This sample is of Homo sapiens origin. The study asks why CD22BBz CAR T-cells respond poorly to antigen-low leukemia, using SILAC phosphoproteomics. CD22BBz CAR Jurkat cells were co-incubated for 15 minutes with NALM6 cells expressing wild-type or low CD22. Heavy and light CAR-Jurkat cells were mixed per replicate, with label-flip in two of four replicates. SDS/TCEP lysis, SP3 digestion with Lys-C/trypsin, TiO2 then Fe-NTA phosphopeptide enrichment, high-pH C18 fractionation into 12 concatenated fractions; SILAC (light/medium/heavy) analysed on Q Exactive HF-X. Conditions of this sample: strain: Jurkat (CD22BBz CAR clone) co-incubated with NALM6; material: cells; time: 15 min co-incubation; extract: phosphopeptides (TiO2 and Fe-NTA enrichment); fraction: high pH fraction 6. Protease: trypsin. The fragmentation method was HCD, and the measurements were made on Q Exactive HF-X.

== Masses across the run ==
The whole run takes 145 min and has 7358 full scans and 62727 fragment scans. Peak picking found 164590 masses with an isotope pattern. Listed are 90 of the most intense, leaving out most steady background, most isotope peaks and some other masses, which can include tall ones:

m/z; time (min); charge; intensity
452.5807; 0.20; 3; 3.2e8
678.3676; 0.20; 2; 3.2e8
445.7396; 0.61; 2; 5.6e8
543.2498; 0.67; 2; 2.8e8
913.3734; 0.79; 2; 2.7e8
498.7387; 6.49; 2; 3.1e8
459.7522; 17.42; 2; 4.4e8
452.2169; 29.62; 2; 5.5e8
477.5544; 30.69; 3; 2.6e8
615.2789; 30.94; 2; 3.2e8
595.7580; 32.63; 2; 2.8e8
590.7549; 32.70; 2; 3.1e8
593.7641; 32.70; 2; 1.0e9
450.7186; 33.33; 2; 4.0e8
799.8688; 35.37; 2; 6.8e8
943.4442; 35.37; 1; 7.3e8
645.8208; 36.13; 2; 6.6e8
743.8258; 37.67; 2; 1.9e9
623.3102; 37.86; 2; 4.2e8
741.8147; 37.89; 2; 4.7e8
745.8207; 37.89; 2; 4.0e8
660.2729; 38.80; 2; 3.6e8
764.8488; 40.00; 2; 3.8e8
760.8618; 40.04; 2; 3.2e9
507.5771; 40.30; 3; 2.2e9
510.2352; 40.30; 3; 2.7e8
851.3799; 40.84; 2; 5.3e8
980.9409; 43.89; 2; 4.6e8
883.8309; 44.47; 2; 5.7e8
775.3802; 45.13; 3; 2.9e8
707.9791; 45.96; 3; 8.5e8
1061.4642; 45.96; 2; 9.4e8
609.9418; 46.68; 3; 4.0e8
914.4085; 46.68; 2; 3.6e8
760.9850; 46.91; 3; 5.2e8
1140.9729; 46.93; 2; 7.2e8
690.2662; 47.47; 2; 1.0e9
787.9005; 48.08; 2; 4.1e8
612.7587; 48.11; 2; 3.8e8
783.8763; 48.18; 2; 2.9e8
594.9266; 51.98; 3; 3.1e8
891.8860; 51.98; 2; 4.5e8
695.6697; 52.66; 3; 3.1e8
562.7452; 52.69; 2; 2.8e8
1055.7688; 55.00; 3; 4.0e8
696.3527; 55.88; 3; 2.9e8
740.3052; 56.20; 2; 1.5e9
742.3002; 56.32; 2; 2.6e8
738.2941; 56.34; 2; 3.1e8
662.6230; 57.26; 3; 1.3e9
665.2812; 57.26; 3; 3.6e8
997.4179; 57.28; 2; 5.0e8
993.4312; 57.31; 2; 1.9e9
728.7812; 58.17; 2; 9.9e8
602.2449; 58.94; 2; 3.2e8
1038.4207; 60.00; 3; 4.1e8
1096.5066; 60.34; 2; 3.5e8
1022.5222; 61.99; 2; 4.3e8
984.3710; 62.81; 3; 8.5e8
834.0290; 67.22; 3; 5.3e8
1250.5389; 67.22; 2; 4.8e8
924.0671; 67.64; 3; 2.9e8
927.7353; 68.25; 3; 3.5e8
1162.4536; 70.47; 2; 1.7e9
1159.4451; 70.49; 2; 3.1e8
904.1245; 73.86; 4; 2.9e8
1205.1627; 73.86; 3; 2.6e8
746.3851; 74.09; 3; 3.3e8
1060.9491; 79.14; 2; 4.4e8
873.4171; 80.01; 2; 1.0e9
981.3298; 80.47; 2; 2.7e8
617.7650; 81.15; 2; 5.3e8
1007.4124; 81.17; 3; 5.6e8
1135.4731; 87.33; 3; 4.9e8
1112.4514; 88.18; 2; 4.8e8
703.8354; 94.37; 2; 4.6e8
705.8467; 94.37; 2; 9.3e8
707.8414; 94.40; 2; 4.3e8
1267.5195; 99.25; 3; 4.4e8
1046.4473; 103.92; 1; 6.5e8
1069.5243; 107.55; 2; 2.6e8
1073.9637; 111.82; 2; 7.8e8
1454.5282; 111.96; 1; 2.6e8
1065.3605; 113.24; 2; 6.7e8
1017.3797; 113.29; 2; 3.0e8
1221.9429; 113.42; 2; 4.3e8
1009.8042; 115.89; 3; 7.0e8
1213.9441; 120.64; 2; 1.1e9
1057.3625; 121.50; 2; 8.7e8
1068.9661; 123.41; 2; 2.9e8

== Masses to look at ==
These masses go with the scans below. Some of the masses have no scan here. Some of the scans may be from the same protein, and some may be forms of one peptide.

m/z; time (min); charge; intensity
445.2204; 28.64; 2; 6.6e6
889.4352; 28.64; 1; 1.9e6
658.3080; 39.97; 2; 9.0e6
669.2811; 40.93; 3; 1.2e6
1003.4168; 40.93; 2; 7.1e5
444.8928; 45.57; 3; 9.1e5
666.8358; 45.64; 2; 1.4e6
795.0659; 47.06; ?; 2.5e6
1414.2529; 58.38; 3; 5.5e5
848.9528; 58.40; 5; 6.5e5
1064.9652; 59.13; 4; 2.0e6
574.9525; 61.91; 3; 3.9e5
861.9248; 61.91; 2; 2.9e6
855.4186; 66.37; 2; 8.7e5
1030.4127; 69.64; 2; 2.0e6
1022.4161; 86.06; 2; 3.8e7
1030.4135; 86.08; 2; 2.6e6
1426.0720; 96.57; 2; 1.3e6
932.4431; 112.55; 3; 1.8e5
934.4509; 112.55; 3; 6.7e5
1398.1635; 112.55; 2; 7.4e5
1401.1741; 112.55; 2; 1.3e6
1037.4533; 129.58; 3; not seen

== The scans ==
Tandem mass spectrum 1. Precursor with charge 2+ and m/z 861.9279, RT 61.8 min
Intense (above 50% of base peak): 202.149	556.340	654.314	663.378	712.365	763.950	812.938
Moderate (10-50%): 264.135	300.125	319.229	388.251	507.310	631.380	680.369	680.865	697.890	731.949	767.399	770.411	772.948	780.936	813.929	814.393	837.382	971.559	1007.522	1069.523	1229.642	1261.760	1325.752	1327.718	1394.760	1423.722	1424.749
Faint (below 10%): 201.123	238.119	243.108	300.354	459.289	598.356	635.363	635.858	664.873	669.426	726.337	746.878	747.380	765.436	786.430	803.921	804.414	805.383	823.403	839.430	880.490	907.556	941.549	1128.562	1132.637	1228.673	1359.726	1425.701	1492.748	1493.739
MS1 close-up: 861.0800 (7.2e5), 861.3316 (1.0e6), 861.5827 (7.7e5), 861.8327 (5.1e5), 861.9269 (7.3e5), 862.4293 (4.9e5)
Peak assignments:
* 319.229 = y3 +PAK(+4)
* 654.314 = y6 +PAS(ph)
* 767.399 = y7 +L
* 880.490 = y8 +L
* 1128.562 = y10 +TM(ox)
* 1423.722 = y13 +PPT
* 712.365 = y13^2
* 300.125 = b2 +K(+4)S(ph)
* 1069.523 = b9
* 388.251 = y4-H3PO4
* 459.289 = y5-H3PO4
* 556.340 = y6-H3PO4
* 669.426 = y7-H3PO4
* 1228.673 = y12-H3PO4
* 1325.752 = y13-H3PO4
* 1359.726 = y13-CH4SO
* 663.378 = y13-H3PO4^2
* 680.369 = y13-CH4SO^2
* 1492.748 = y14-H3PO4
* 746.878 = y14-H3PO4^2
* 202.149 = b2-H3PO4
* 598.356 = b6-H3PO4
* 971.559 = b9-H3PO4
* 812.938 = prec-H3PO4^2
* 680.865 = y13-CH4SO^2 iso1
* 747.380 = y14-H3PO4^2 iso1
* 1493.739 = y14-H3PO4 iso1
Candidate: K(+4)S(ph)PPTTM(ox)LLPAS(ph)PAK(+4) (0.99)

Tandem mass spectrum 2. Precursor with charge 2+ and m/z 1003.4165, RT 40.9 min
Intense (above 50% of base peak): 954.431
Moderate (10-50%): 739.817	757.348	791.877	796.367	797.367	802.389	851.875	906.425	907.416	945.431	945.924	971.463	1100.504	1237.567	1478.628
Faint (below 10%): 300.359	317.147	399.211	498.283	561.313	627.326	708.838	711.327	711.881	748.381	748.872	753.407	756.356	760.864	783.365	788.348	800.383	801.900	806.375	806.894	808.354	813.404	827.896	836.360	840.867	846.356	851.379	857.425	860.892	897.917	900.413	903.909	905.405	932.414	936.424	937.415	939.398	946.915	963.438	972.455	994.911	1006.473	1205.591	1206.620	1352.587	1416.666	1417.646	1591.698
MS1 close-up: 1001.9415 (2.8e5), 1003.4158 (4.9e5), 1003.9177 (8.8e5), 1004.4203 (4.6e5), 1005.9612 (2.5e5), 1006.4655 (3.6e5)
Peak assignments:
* 399.211 = y3 +SMR(+6)
* 498.283 = y4 +V
* 627.326 = y5 +E
* 756.356 = y6 +E
* 857.425 = y7 +T
* 971.463 = y8 +N
* 1100.504 = y9 +E
* 1237.567 = y10 +H
* 1352.587 = y11 +D
* 317.147 = b3 +TSQ
* 1478.628 = y13-H3PO4
* 739.817 = y13-H3PO4^2
* 1591.698 = y14-H3PO4
* 796.367 = y14-H3PO4^2
* 836.360 = y14-H2O^2
* 903.909 = y16-H3PO4^2
* 808.354 = b8-H3PO4
* 937.415 = b9-H3PO4
* 954.431 = prec-H3PO4^2
* 994.911 = prec-NH3^2
Candidate: TSQLGS(ph)DHENTEEVSMR(+6) (0.99)

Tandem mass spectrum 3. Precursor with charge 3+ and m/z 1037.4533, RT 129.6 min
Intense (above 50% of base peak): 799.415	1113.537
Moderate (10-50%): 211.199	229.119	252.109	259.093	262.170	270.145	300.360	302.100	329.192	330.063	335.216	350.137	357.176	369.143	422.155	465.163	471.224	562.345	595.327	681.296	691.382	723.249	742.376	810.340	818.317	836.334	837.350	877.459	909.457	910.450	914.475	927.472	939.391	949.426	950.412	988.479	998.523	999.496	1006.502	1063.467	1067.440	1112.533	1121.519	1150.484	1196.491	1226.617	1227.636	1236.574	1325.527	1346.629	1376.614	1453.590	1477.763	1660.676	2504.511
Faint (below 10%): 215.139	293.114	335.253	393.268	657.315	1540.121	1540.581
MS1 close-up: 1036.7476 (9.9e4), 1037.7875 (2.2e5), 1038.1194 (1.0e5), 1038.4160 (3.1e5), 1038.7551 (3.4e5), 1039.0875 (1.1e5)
Peak assignments:
* 393.268 = y3 +LEK(+4)
* 595.327 = y5 +SD
* 799.415 = y7 +GF
* 927.472 = y8 +Q
* 998.523 = y9 +A
* 1113.537 = y10 +D
* 1226.617 = y11 +L
* 837.350 = y14^2 +S(ph)S(ph)L
* 302.100 = b3 +DGE
* 465.163 = b4 +Y
* 723.249 = b6 +EE
* 836.334 = b7 +L
* 949.426 = b8 +L
* 1063.467 = b9 +N
* 1150.484 = b10 +S
* 262.170 = y2-H2O
* 909.457 = y8-H2O
* 910.450 = y8-NH3
* 818.317 = b7-H2O
* 229.119 = int. LD
* 259.093 = int. EE
* 293.114 = int. EY
* 350.137 = int. GEY
* 422.155 = int. EYE
Candidate: DGEYEELLNSSSIS(ph)S(ph)LLDAQGFSDLEK(+4) (0.35); else DGEYEELLNSSS(ph)IS(ph)SLLDAQGFSDLEK(+4) (0.15); else DGEYEELLNSSS(ph)ISS(ph)LLDAQGFSDLEK(+4) (0.15); else DGEYEELLNSS(ph)SIS(ph)SLLDAQGFSDLEK(+4) (0.10); else something unlisted (0.25)
Localization is not certain.

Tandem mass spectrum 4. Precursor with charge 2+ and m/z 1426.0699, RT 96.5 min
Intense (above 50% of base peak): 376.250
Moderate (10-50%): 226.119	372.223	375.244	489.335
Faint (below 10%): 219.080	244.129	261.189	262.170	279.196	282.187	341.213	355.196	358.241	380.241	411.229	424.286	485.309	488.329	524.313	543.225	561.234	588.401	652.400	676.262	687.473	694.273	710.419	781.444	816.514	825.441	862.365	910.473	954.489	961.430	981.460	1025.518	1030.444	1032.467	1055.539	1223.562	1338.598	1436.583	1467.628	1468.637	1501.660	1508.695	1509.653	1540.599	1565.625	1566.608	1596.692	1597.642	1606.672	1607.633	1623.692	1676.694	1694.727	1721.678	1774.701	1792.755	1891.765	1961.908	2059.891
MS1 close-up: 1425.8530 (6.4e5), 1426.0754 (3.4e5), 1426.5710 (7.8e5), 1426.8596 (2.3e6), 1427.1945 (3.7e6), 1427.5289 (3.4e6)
Peak assignments:
* 282.187 = y2 +TR(+6)
* 411.229 = y3 +E
* 524.313 = y4 +L
* 710.419 = y6 +SV
* 825.441 = y7 +D
* 954.489 = y8 +E
* 1055.539 = y9 +T
* 694.273 = b7
* 862.365 = b9 +PA
* 961.430 = b10 +V
* 1032.467 = b11 +A
* 1606.672 = y14-H3PO4
* 1721.678 = y15-H3PO4
* 1792.755 = y16-H3PO4
* 1891.765 = y17-H3PO4
* 2059.891 = y19-H3PO4
* 1030.444 = y19-H3PO4^2
* 561.234 = b6-H2O
* 676.262 = b7-H2O
Candidate: SGSM(ox)SLDPAVADGS(ph)ES(ph)ETEDSVLETR(+6) (0.80); else SGSM(ox)SLDPAVADGSES(ph)ET(ph)EDSVLETR(+6) (0.05); else something unlisted (0.15)
Localization is not certain.

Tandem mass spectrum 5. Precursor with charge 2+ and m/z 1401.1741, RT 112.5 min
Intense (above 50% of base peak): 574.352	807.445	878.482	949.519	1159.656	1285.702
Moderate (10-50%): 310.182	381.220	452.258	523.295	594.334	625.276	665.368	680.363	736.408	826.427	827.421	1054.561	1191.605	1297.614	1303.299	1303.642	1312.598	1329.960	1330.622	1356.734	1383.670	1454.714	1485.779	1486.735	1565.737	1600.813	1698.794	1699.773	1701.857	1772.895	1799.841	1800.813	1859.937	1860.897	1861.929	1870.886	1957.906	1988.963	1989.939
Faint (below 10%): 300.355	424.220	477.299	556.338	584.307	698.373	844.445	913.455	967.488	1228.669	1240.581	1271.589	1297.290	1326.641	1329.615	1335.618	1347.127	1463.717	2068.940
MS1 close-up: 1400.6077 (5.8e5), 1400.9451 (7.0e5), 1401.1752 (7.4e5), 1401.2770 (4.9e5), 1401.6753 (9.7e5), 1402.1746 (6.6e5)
Peak assignments:
* 310.182 = y2 +ER(+6)
* 381.220 = y3 +A
* 452.258 = y4 +A
* 523.295 = y5 +A
* 594.334 = y6 +A
* 665.368 = y7 +A
* 736.408 = y8 +A
* 807.445 = y9 +A
* 878.482 = y10 +A
* 949.519 = y11 +A
* 1159.656 = y13 +PL
* 1383.670 = y15 +GS(ph)
* 1454.714 = y16 +A
* 1698.794 = y18 +DE
* 1799.841 = y19 +T
* 1870.886 = y20 +A
* 1957.906 = y21 +S
* 844.445 = b8
* 1228.669 = y14-H3PO4
* 1285.702 = y15-H3PO4
* 1356.734 = y16-H3PO4
* 1485.779 = y17-H3PO4
* 1565.737 = y17-H2O
* 1600.813 = y18-H3PO4
* 1701.857 = y19-H3PO4
* 1772.895 = y20-H3PO4
* 1859.937 = y21-H3PO4
* 1988.963 = y22-H3PO4
* 2068.940 = y22-H2O
* 584.307 = b6-H2O
* 698.373 = b7-NH3
* 826.427 = b8-H2O
* 827.421 = b8-NH3
* 1329.615 = b13-H2O
* 1330.622 = b13-H2O iso1
Candidate: VLNTSSLESATDEAGS(ph)PLAAAAAAAAAER(+6) (0.99)

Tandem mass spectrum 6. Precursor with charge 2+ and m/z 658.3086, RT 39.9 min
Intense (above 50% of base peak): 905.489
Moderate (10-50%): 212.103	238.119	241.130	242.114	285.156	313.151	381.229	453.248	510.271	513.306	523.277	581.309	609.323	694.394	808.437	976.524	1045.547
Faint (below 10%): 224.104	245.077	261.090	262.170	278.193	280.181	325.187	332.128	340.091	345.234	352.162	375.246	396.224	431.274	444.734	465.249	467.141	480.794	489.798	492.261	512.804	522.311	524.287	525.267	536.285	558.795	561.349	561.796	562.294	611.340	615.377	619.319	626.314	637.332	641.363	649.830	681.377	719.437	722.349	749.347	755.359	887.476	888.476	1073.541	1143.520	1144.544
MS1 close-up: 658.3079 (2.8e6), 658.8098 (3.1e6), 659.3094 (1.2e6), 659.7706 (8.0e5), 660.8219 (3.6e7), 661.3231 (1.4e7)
Peak assignments:
* 280.181 = y2 +EK(+4)
* 381.229 = y3 +T
* 510.271 = y4 +E
* 581.309 = y5 +A
* 694.394 = y6 +L
* 808.437 = y7 +N
* 905.489 = y8 +P
* 453.248 = y8^2
* 976.524 = y9 +A
* 1143.520 = y10 +S(ph)
* 340.091 = b3 +TAS(ph)
* 262.170 = y2-H2O
* 492.261 = y4-H2O
* 887.476 = y8-H2O
* 444.734 = y8-NH3^2
* 1045.547 = y10-H3PO4
* 523.277 = y10-H3PO4^2
* 558.795 = y11-H3PO4^2
* 242.114 = b3-H3PO4
* 313.151 = b4-H3PO4
* 637.332 = b7-H3PO4
* 609.323 = prec-H3PO4^2
* 212.103 = int. PN
* 325.187 = int. PNL
* 396.224 = int. APNL
* 525.267 = int. PNLAE
* 626.314 = int. PNLAET
* 888.476 = y8-H2O iso1
Candidate: TAS(ph)APNLAETEK(+4) (0.99)

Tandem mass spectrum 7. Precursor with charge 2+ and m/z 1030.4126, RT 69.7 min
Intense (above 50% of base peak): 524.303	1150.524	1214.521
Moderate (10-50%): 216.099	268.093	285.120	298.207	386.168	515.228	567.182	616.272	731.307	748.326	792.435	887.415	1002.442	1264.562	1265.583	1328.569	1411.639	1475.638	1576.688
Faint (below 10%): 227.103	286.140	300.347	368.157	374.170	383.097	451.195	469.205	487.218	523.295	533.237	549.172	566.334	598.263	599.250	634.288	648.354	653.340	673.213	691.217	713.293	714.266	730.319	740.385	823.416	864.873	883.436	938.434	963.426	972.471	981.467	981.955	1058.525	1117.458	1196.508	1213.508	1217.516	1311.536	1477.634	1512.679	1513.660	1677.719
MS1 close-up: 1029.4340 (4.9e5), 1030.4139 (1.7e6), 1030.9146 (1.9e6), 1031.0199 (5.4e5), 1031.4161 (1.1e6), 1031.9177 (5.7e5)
Peak assignments:
* 298.207 = y2 +FK(+4)
* 524.303 = y4 +PE
* 653.340 = y5 +E
* 740.385 = y6 +S
* 887.415 = y7 +M(ox)
* 1002.442 = y8 +D
* 1117.458 = y9 +D
* 1214.521 = y10 +P
* 1328.569 = y11 +N
* 1475.638 = y12 +F
* 1576.688 = y13 +T
* 1677.719 = y14 +T
* 216.099 = b2 +SQ
* 383.097 = b3 +S(ph)
* 823.416 = y7-CH4SO
* 1150.524 = y10-CH4SO
* 1196.508 = y10-H2O
* 599.250 = y10-NH3^2
* 1264.562 = y11-CH4SO
* 1311.536 = y11-NH3
* 1411.639 = y12-CH4SO
* 1512.679 = y13-CH4SO
* 285.120 = b3-H3PO4
* 386.168 = b4-H3PO4
* 487.218 = b5-H3PO4
* 567.182 = b5-H2O
* 634.288 = b6-H3PO4
* 748.326 = b7-H3PO4
* 227.103 = int. EP
* 374.170 = int. PEF
Candidate: SQS(ph)TTFNPDDM(ox)SEPEFK(+4) (0.95)

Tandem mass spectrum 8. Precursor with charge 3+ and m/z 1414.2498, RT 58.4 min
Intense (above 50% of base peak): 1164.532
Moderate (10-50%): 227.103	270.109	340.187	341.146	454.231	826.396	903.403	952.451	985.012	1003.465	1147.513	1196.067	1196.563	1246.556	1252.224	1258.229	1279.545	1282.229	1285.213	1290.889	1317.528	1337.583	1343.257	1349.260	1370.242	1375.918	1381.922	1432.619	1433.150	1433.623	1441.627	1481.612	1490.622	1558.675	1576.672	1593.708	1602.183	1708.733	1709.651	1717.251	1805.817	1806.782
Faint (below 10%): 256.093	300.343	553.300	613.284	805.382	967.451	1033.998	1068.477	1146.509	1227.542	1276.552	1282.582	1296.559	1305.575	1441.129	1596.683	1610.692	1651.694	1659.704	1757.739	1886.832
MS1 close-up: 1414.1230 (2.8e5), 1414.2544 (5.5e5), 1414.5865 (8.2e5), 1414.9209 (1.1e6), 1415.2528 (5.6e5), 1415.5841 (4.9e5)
Peak assignments:
* 805.382 = y8
* 952.451 = y9 +F
* 1164.532 = y11 +PD
* 1279.545 = y12 +D
* 1593.708 = y15 +GEK
* 1708.733 = y16 +D
* 1805.817 = y17 +P
* 903.403 = y17^2
* 967.451 = y18^2 +K
* 1196.067 = y22^2
* 1433.150 = y26^2
* 1757.739 = y31^2
* 613.284 = b6
* 826.396 = b8 +NV
* 1481.612 = b26^2
* 1146.509 = y11-H2O
* 1147.513 = y11-NH3
* 1576.672 = y15-NH3
* 1886.832 = y34-H3PO4^2
* 256.093 = b3-H2O
* 1432.619 = b26-H3PO4^2
* 1709.651 = b30-H2O^2
* 270.109 = int. PDG
* 340.187 = int. PEL
* 454.231 = int. PELN
* 553.300 = int. PELNV
* 1196.563 = y22^2 iso1
Candidate: DSAPELNVS(ph)S(ph)SETEEDKEEAKPDGEKDPDFNQSNGGTK (0.40); else DSAPELNVS(ph)SS(ph)ETEEDKEEAKPDGEKDPDFNQSNGGTK (0.25); else DSAPELNVSS(ph)S(ph)ETEEDKEEAKPDGEKDPDFNQSNGGTK (0.20); else something unlisted (0.15)
Localization is not certain.

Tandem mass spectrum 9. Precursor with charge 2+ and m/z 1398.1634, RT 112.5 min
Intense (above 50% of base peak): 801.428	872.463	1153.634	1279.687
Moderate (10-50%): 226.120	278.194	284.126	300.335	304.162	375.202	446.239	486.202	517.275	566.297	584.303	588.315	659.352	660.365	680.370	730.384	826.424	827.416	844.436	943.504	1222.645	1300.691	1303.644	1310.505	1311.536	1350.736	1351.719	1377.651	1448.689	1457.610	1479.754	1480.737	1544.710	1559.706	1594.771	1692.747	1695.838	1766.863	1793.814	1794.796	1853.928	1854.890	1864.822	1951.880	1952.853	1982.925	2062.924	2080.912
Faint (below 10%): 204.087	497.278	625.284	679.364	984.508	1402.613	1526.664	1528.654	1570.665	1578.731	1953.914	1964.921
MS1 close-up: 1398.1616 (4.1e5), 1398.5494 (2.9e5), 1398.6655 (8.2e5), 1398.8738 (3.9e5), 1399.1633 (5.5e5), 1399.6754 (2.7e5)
Against scan 5, the neutral mass is about 6.02 Da lighter. Shared peaks include that scan's b8. Shifted by that mass: scan 5's y2 to 304.162, y3 to 375.202, y4 to 446.239, y5 to 517.275, y6 to 588.315.
Peak assignments:
* 304.162 = y2 +ER
* 375.202 = y3 +A
* 446.239 = y4 +A
* 517.275 = y5 +A
* 588.315 = y6 +A
* 659.352 = y7 +A
* 730.384 = y8 +A
* 801.428 = y9 +A
* 872.463 = y10 +A
* 943.504 = y11 +A
* 1153.634 = y13 +PL
* 1377.651 = y15 +GS(ph)
* 1448.689 = y16 +A
* 1692.747 = y18 +DE
* 1793.814 = y19 +T
* 1864.822 = y20 +A
* 1951.880 = y21 +S
* 2080.912 = y22 +E
* 844.436 = b8
* 1222.645 = y14-H3PO4
* 1279.687 = y15-H3PO4
* 1350.736 = y16-H3PO4
* 1479.754 = y17-H3PO4
* 1559.706 = y17-H2O
* 1594.771 = y18-H3PO4
* 1695.838 = y19-H3PO4
* 1766.863 = y20-H3PO4
* 1853.928 = y21-H3PO4
* 1982.925 = y22-H3PO4
* 2062.924 = y22-H2O
* 497.278 = b5-H2O
* 584.303 = b6-H2O
* 826.424 = b8-H2O
* 827.416 = b8-NH3
* 984.508 = b10-H2O
* 1544.710 = b16-H3PO4
Candidate: VLNTSSLESATDEAGS(ph)PLAAAAAAAAAER (0.99)

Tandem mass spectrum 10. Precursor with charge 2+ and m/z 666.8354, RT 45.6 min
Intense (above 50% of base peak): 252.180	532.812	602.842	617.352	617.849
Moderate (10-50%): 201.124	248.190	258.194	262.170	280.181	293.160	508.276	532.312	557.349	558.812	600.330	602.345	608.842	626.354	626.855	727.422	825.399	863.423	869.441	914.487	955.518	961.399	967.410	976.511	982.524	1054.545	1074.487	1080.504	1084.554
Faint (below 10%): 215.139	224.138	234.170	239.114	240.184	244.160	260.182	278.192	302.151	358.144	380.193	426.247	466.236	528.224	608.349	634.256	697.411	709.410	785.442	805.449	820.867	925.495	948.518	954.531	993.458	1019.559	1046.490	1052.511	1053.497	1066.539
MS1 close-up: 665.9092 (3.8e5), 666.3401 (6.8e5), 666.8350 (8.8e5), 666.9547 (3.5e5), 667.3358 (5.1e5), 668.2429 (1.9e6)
Peak assignments:
* 280.181 = y2 +EK(+4)
* 508.276 = y4 +PM
* 805.449 = y7 +PSL
* 532.812 = y9^2 +PR(+6)
* 528.224 = b4
* 825.399 = b7 +PSL
* 1053.497 = b9 +PM
* 262.170 = y2-H2O
* 727.422 = b7-H3PO4
* 955.518 = b9-H3PO4
* 1084.554 = b10-H3PO4
* 617.849 = prec-H3PO4^2
* 358.144 = int. PME
* 557.349 = int. PR(+6)PSL
Candidate: ST(ph)PR(+6)PSLPMEK(+4) (0.85); else S(ph)TPR(+6)PSLPMEK(+4) (0.15)
Localization is not certain.

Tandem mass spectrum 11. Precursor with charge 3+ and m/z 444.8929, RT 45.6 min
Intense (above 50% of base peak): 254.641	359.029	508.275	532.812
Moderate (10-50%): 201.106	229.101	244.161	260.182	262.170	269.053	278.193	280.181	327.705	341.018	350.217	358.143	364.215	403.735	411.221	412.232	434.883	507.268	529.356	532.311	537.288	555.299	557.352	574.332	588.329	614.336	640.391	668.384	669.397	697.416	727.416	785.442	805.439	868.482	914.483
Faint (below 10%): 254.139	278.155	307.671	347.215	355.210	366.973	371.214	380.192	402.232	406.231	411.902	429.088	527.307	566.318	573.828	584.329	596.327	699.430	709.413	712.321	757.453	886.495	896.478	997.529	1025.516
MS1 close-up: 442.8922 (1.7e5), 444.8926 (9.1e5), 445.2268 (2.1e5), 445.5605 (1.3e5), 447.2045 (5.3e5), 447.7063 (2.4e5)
Same neutral mass as scan 10, at another charge and at about the same time. Recurring here: scan 10's y2, y4, y7 and y9^2.
Peak assignments:
* 280.181 = y2 +EK(+4)
* 411.221 = y3 +M
* 508.275 = y4 +P
* 254.641 = y4^2
* 805.439 = y7 +PSL
* 532.812 = y9^2 +PR(+6)
* 269.053 = b2 +ST(ph)
* 262.170 = y2-H2O
* 574.332 = y10-H3PO4^2
* 527.307 = b5-H3PO4
* 614.336 = b6-H3PO4
* 307.671 = b6-H3PO4^2
* 727.416 = b7-H3PO4
* 364.215 = b7-H3PO4^2
* 412.232 = prec-H3PO4^3
* 201.106 = int. PM-CO
* 229.101 = int. PM
* 260.182 = int. PR(+6)
* 347.215 = int. R(+6)PS
* 358.143 = int. PME
* 557.352 = int. PR(+6)PSL
Candidate: ST(ph)PR(+6)PSLPMEK(+4) (0.90); else S(ph)TPR(+6)PSLPMEK(+4) (0.05)
Localization is not certain.

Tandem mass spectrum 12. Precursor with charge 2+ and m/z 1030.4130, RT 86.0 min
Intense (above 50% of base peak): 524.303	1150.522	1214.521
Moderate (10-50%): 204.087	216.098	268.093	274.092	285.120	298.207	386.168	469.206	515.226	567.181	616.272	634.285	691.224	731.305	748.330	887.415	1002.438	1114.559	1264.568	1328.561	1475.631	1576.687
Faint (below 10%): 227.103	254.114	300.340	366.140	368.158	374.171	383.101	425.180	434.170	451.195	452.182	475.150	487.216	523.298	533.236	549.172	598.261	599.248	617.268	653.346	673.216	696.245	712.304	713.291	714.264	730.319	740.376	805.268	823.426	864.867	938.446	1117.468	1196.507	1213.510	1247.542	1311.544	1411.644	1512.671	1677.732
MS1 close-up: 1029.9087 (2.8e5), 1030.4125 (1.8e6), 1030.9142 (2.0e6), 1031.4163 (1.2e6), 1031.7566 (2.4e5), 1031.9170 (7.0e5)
The same precursor as scan 7, but 16 min later. The peaks in common include scan 7's y7, y8, y9, y10, y11, y12, y13 and y14.
Peak assignments:
* 298.207 = y2 +FK(+4)
* 524.303 = y4 +PE
* 653.346 = y5 +E
* 740.376 = y6 +S
* 887.415 = y7 +M(ox)
* 1002.438 = y8 +D
* 1117.468 = y9 +D
* 1214.521 = y10 +P
* 1328.561 = y11 +N
* 1475.631 = y12 +F
* 1576.687 = y13 +T
* 1677.732 = y14 +T
* 216.098 = b2 +SQ
* 383.101 = b3 +S(ph)
* 938.446 = y8-CH4SO
* 1150.522 = y10-CH4SO
* 1196.507 = y10-H2O
* 599.248 = y10-NH3^2
* 1264.568 = y11-CH4SO
* 1311.544 = y11-NH3
* 285.120 = b3-H3PO4
* 386.168 = b4-H3PO4
* 487.216 = b5-H3PO4
* 567.181 = b5-H2O
* 634.285 = b6-H3PO4
* 748.330 = b7-H3PO4
* 227.103 = int. EP
* 374.171 = int. PEF
* 475.150 = int. PDDM(ox)
* 691.224 = int. PDDM(ox)SE
Candidate: SQS(ph)TTFNPDDM(ox)SEPEFK(+4) (0.95)

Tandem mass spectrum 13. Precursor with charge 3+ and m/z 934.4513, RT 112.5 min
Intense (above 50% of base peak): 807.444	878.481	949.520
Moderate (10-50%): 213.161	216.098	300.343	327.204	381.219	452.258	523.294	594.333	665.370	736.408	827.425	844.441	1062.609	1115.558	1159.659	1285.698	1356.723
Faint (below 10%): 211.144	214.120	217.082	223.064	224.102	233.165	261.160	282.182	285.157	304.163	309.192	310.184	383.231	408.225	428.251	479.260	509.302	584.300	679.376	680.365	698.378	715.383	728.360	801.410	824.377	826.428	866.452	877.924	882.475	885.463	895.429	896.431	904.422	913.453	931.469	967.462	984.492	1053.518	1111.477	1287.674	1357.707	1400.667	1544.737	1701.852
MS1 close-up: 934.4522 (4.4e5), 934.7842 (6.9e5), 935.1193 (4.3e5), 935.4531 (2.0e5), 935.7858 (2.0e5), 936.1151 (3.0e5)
The same neutral mass as scan 5, in a different charge state and at about the same time. Shared peaks include scan 5's y5, y6, y7, y8, y9, y10, y11 and y13.
Peak assignments:
* 310.184 = y2 +ER(+6)
* 381.219 = y3 +A
* 452.258 = y4 +A
* 523.294 = y5 +A
* 594.333 = y6 +A
* 665.370 = y7 +A
* 736.408 = y8 +A
* 807.444 = y9 +A
* 878.481 = y10 +A
* 949.520 = y11 +A
* 1062.609 = y12 +L
* 1159.659 = y13 +P
* 213.161 = b2 +VL
* 327.204 = b3 +N
* 428.251 = b4 +T
* 844.441 = b8
* 931.469 = b9 +S
* 1285.698 = y15-H3PO4
* 1701.852 = y19-H3PO4
* 309.192 = b3-H2O
* 584.300 = b6-H2O
* 698.378 = b7-NH3
* 826.428 = b8-H2O
* 827.425 = b8-NH3
* 1400.667 = b14-H2O
* 211.144 = int. PL
* 214.120 = int. AAA
* 216.098 = int. NT
* 217.082 = int. ES
* 282.182 = int. PLA
* 285.157 = int. AAAA
Candidate: VLNTSSLESATDEAGS(ph)PLAAAAAAAAAER(+6) (0.98)

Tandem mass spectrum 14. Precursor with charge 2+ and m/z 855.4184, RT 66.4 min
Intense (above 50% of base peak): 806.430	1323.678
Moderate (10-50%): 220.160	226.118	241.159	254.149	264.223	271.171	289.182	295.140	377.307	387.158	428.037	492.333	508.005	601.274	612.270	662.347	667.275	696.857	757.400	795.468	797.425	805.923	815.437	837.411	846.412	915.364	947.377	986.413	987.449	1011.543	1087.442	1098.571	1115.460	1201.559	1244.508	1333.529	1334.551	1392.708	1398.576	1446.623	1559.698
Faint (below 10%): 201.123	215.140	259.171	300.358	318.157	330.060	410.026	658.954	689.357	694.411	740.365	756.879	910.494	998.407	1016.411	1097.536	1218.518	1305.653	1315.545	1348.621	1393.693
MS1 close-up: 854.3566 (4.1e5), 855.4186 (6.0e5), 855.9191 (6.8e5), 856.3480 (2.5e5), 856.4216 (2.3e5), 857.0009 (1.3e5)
Peak assignments:
* 264.223 = y2 +LK(+4)
* 377.307 = y3 +L
* 492.333 = y4 +D
* 694.411 = y6 +AM
* 795.468 = y7 +T
* 910.494 = y8 +D
* 1011.543 = y9 +T
* 1098.571 = y10 +S
* 1323.678 = y12 +PQ
* 662.347 = y12^2
* 220.160 = b2 +K(+4)S
* 387.158 = b3 +S(ph)
* 612.270 = b5 +PQ
* 915.364 = b8 +STD
* 1016.411 = b9 +T
* 1087.442 = b10 +A
* 1218.518 = b11 +M
* 1333.529 = b12 +D
* 667.275 = b12^2
* 1446.623 = b13 +L
* 1559.698 = b14 +L
* 1305.653 = y12-H2O
* 1392.708 = y13-H3PO4
* 696.857 = y13-H3PO4^2
* 740.365 = y14-H3PO4^2
* 289.182 = b3-H3PO4
* 998.407 = b9-H2O
* 1348.621 = b13-H3PO4
* 806.430 = prec-H3PO4^2
* 846.412 = prec-H2O^2
* 226.118 = int. PQ
Candidate: K(+4)SS(ph)PQSTDTAMDLLK(+4) (0.98)

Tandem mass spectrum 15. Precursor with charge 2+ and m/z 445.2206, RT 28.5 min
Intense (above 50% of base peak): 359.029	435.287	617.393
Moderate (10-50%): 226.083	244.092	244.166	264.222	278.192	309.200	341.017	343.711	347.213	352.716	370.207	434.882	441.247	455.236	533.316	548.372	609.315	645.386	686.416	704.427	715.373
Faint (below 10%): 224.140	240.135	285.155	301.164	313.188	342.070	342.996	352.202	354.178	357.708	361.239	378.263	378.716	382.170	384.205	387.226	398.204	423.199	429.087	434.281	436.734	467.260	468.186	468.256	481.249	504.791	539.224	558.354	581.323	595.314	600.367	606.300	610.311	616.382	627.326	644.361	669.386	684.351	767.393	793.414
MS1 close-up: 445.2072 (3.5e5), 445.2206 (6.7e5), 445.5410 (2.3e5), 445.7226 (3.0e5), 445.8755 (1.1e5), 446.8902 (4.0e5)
Peak assignments:
* 264.222 = y2 +LK(+4)
* 378.263 = y3 +N
* 435.287 = y4 +G
* 548.372 = y5 +L
* 715.373 = y6 +S(ph)
* 342.070 = b3 +SSS(ph)
* 361.239 = y3-NH3
* 617.393 = y6-H3PO4
* 309.200 = y6-H3PO4^2
* 704.427 = y7-H3PO4
* 352.716 = y7-H3PO4^2
* 244.092 = b3-H3PO4
* 285.155 = int. LGN
Candidate: SSS(ph)LGNLK(+4) (0.99)

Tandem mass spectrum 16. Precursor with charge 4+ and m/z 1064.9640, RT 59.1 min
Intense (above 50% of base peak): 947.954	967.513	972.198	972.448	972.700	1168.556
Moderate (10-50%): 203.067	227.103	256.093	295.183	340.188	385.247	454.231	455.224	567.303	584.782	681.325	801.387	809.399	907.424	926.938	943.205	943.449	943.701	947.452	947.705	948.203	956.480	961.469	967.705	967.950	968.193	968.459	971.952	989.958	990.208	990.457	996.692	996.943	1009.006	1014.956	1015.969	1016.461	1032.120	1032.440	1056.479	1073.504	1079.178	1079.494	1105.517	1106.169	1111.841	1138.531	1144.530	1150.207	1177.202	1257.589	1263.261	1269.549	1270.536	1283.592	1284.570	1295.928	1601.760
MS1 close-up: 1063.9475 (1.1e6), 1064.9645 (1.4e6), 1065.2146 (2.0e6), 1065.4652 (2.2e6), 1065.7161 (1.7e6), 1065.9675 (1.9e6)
Peak assignments:
* 567.303 = y6
* 809.399 = y8 +NQ
* 956.480 = y9 +F
* 1168.556 = y11 +PD
* 584.782 = y11^2
* 1283.592 = y12 +D
* 1601.760 = y15 +GEK(+4)
* 801.387 = y15^2
* 907.424 = y17^2 +PD
* 1009.006 = y19^2 +AK(+4)
* 996.692 = y35^4
* 203.067 = b2 +DS
* 256.093 = b3-H2O
* 996.943 = y35^4 iso1
Candidate: DSAPELNVS(ph)S(ph)SETEEDK(+4)EEAK(+4)PDGEK(+4)DPDFNQSNGGTK(+4) (0.15); else DSAPELNVS(ph)SS(ph)ETEEDK(+4)EEAK(+4)PDGEK(+4)DPDFNQSNGGTK(+4) (0.15); else DSAPELNVSS(ph)S(ph)ETEEDK(+4)EEAK(+4)PDGEK(+4)DPDFNQSNGGTK(+4) (0.05); else DSAPELNVS(ph)SSET(ph)EEDK(+4)EEAK(+4)PDGEK(+4)DPDFNQSNGGTK(+4) (0.05); else something unlisted (0.60)
Localization is not certain.

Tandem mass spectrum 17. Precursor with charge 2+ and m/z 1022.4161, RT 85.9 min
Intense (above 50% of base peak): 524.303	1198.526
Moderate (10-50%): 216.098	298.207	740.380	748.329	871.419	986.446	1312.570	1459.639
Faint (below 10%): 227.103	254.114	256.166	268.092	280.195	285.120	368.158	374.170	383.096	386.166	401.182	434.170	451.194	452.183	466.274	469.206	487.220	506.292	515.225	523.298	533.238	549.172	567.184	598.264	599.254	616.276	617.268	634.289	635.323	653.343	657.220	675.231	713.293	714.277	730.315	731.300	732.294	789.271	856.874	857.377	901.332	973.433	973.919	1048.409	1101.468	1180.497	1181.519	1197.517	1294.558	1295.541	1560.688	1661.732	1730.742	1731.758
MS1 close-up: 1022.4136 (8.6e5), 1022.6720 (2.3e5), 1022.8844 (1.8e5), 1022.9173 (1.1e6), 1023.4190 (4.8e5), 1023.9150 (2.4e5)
Against scan 7, the neutral mass is about 15.99 Da lighter. Recurring here: scan 7's b2, b3, y2, y4, y5 and y6. Moved by the same mass: that scan's y7 to 871.419, y8 to 986.446, y9 to 1101.468, y10 to 1198.526, y11 to 1312.570.
Peak assignments:
* 298.207 = y2 +FK(+4)
* 524.303 = y4 +PE
* 653.343 = y5 +E
* 740.380 = y6 +S
* 871.419 = y7 +M
* 986.446 = y8 +D
* 1101.468 = y9 +D
* 1198.526 = y10 +P
* 1312.570 = y11 +N
* 1459.639 = y12 +F
* 1560.688 = y13 +T
* 1661.732 = y14 +T
* 216.098 = b2 +SQ
* 383.096 = b3 +S(ph)
* 280.195 = y2-H2O
* 506.292 = y4-H2O
* 1294.558 = y11-H2O
* 1295.541 = y11-NH3
* 1730.742 = y15-H3PO4
* 285.120 = b3-H3PO4
* 386.166 = b4-H3PO4
* 487.220 = b5-H3PO4
* 567.184 = b5-H2O
* 634.289 = b6-H3PO4
* 748.329 = b7-H3PO4
* 973.433 = prec-H3PO4^2
* 227.103 = int. EP
* 374.170 = int. PEF
* 675.231 = int. PDDMSE
* 1731.758 = y15-H3PO4 iso1
Candidate: SQS(ph)TTFNPDDMSEPEFK(+4) (0.98)

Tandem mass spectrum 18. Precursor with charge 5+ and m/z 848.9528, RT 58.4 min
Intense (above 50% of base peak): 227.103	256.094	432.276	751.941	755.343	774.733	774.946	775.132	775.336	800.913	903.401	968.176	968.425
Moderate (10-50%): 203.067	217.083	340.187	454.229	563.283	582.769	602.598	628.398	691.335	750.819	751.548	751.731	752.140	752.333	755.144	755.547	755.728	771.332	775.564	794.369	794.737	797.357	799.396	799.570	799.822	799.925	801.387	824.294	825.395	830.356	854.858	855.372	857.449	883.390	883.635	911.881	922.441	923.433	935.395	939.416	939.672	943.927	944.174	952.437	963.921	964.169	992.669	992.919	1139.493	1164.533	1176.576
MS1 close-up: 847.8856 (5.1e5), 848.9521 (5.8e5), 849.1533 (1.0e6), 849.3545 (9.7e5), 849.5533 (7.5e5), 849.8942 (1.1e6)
Peak assignments:
* 563.283 = y6
* 691.335 = y7 +Q
* 952.437 = y9 +FN
* 1164.533 = y11 +PD
* 582.769 = y11^2
* 797.357 = y15^2
* 854.858 = y16^2 +D
* 903.401 = y17^2 +P
* 602.598 = y17^3
* 203.067 = b2 +DS
* 256.094 = b3-H2O
Candidate: DSAPELNVS(ph)S(ph)SETEEDKEEAKPDGEKDPDFNQSNGGTK (0.15); else DSAPELNVS(ph)SS(ph)ETEEDKEEAKPDGEKDPDFNQSNGGTK (0.15); else DSAPELNVSS(ph)S(ph)ETEEDKEEAKPDGEKDPDFNQSNGGTK (0.05); else DSAPELNVS(ph)SSET(ph)EEDKEEAKPDGEKDPDFNQSNGGTK (0.05); else something unlisted (0.60)
Localization is not certain.

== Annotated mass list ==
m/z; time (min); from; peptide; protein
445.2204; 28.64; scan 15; SSS(ph)LGNLK(+4); PPFIBP1
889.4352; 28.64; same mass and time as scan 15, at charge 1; SSS(ph)LGNLK(+4); PPFIBP1
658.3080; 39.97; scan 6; TAS(ph)APNLAETEK(+4); PPFIBP1
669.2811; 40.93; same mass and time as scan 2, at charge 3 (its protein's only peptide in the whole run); TSQLGS(ph)DHENTEEVSMR(+6); METTL15 (rests on one peptide)
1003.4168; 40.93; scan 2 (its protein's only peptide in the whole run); TSQLGS(ph)DHENTEEVSMR(+6); METTL15 (rests on one peptide)
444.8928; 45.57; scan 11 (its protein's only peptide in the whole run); ST(ph)PR(+6)PSLPMEK(+4) (site uncertain); MAML2 (rests on one peptide)
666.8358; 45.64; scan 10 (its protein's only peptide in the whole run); ST(ph)PR(+6)PSLPMEK(+4) (site uncertain); MAML2 (rests on one peptide)
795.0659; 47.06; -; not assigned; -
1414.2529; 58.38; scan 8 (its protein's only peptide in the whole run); DSAPELNVS(ph)S(ph)SETEEDKEEAKPDGEKDPDFNQSNGGTK (only a guess); USP48, if the peptide is right (rests on one peptide)
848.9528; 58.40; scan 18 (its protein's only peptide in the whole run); DSAPELNVS(ph)S(ph)SETEEDKEEAKPDGEKDPDFNQSNGGTK (only a guess); USP48, if the peptide is right (rests on one peptide)
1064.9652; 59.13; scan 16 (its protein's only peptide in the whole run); DSAPELNVS(ph)S(ph)SETEEDK(+4)EEAK(+4)PDGEK(+4)DPDFNQSNGGTK(+4) (only a guess); USP48, if the peptide is right (rests on one peptide)
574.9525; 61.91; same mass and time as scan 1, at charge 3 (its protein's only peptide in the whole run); K(+4)S(ph)PPTTM(ox)LLPAS(ph)PAK(+4); HMGXB4 (rests on one peptide)
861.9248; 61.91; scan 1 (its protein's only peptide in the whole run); K(+4)S(ph)PPTTM(ox)LLPAS(ph)PAK(+4); HMGXB4 (rests on one peptide)
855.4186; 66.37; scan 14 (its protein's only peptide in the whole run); K(+4)SS(ph)PQSTDTAMDLLK(+4); HMGXB4 (rests on one peptide)
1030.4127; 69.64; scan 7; SQS(ph)TTFNPDDM(ox)SEPEFK(+4); PPFIBP1
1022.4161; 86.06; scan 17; SQS(ph)TTFNPDDMSEPEFK(+4); PPFIBP1
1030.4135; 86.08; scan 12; SQS(ph)TTFNPDDM(ox)SEPEFK(+4); PPFIBP1
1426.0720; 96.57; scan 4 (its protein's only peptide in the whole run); SGSM(ox)SLDPAVADGS(ph)ES(ph)ETEDSVLETR(+6) (site uncertain); EVI5 (rests on one peptide)
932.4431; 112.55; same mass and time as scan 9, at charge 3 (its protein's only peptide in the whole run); VLNTSSLESATDEAGS(ph)PLAAAAAAAAAER; NBEAL2 (rests on one peptide)
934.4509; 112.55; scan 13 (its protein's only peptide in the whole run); VLNTSSLESATDEAGS(ph)PLAAAAAAAAAER(+6); NBEAL2 (rests on one peptide)
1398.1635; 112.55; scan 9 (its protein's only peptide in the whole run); VLNTSSLESATDEAGS(ph)PLAAAAAAAAAER; NBEAL2 (rests on one peptide)
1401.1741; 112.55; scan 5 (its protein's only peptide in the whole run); VLNTSSLESATDEAGS(ph)PLAAAAAAAAAER(+6); NBEAL2 (rests on one peptide)
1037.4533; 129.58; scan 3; DGEYEELLNSSSIS(ph)S(ph)LLDAQGFSDLEK(+4) (only a guess); PPFIBP1, if the peptide is right

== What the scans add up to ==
- Scans 1 and 14: 2 peptides of HMG domain-containing protein 4 (HMGXB4, Q9UGU5). These scans cover residues 100-114 and 501-515 of its 601 residues.
- Scans 6, 7, 12, 15 and 17: 3 peptides of Liprin-beta-1 (PPFIBP1, Q86W92). These scans cover residues 464-471, 538-549 and 599-615 of its 1011 residues. Scan 3 may belong here too.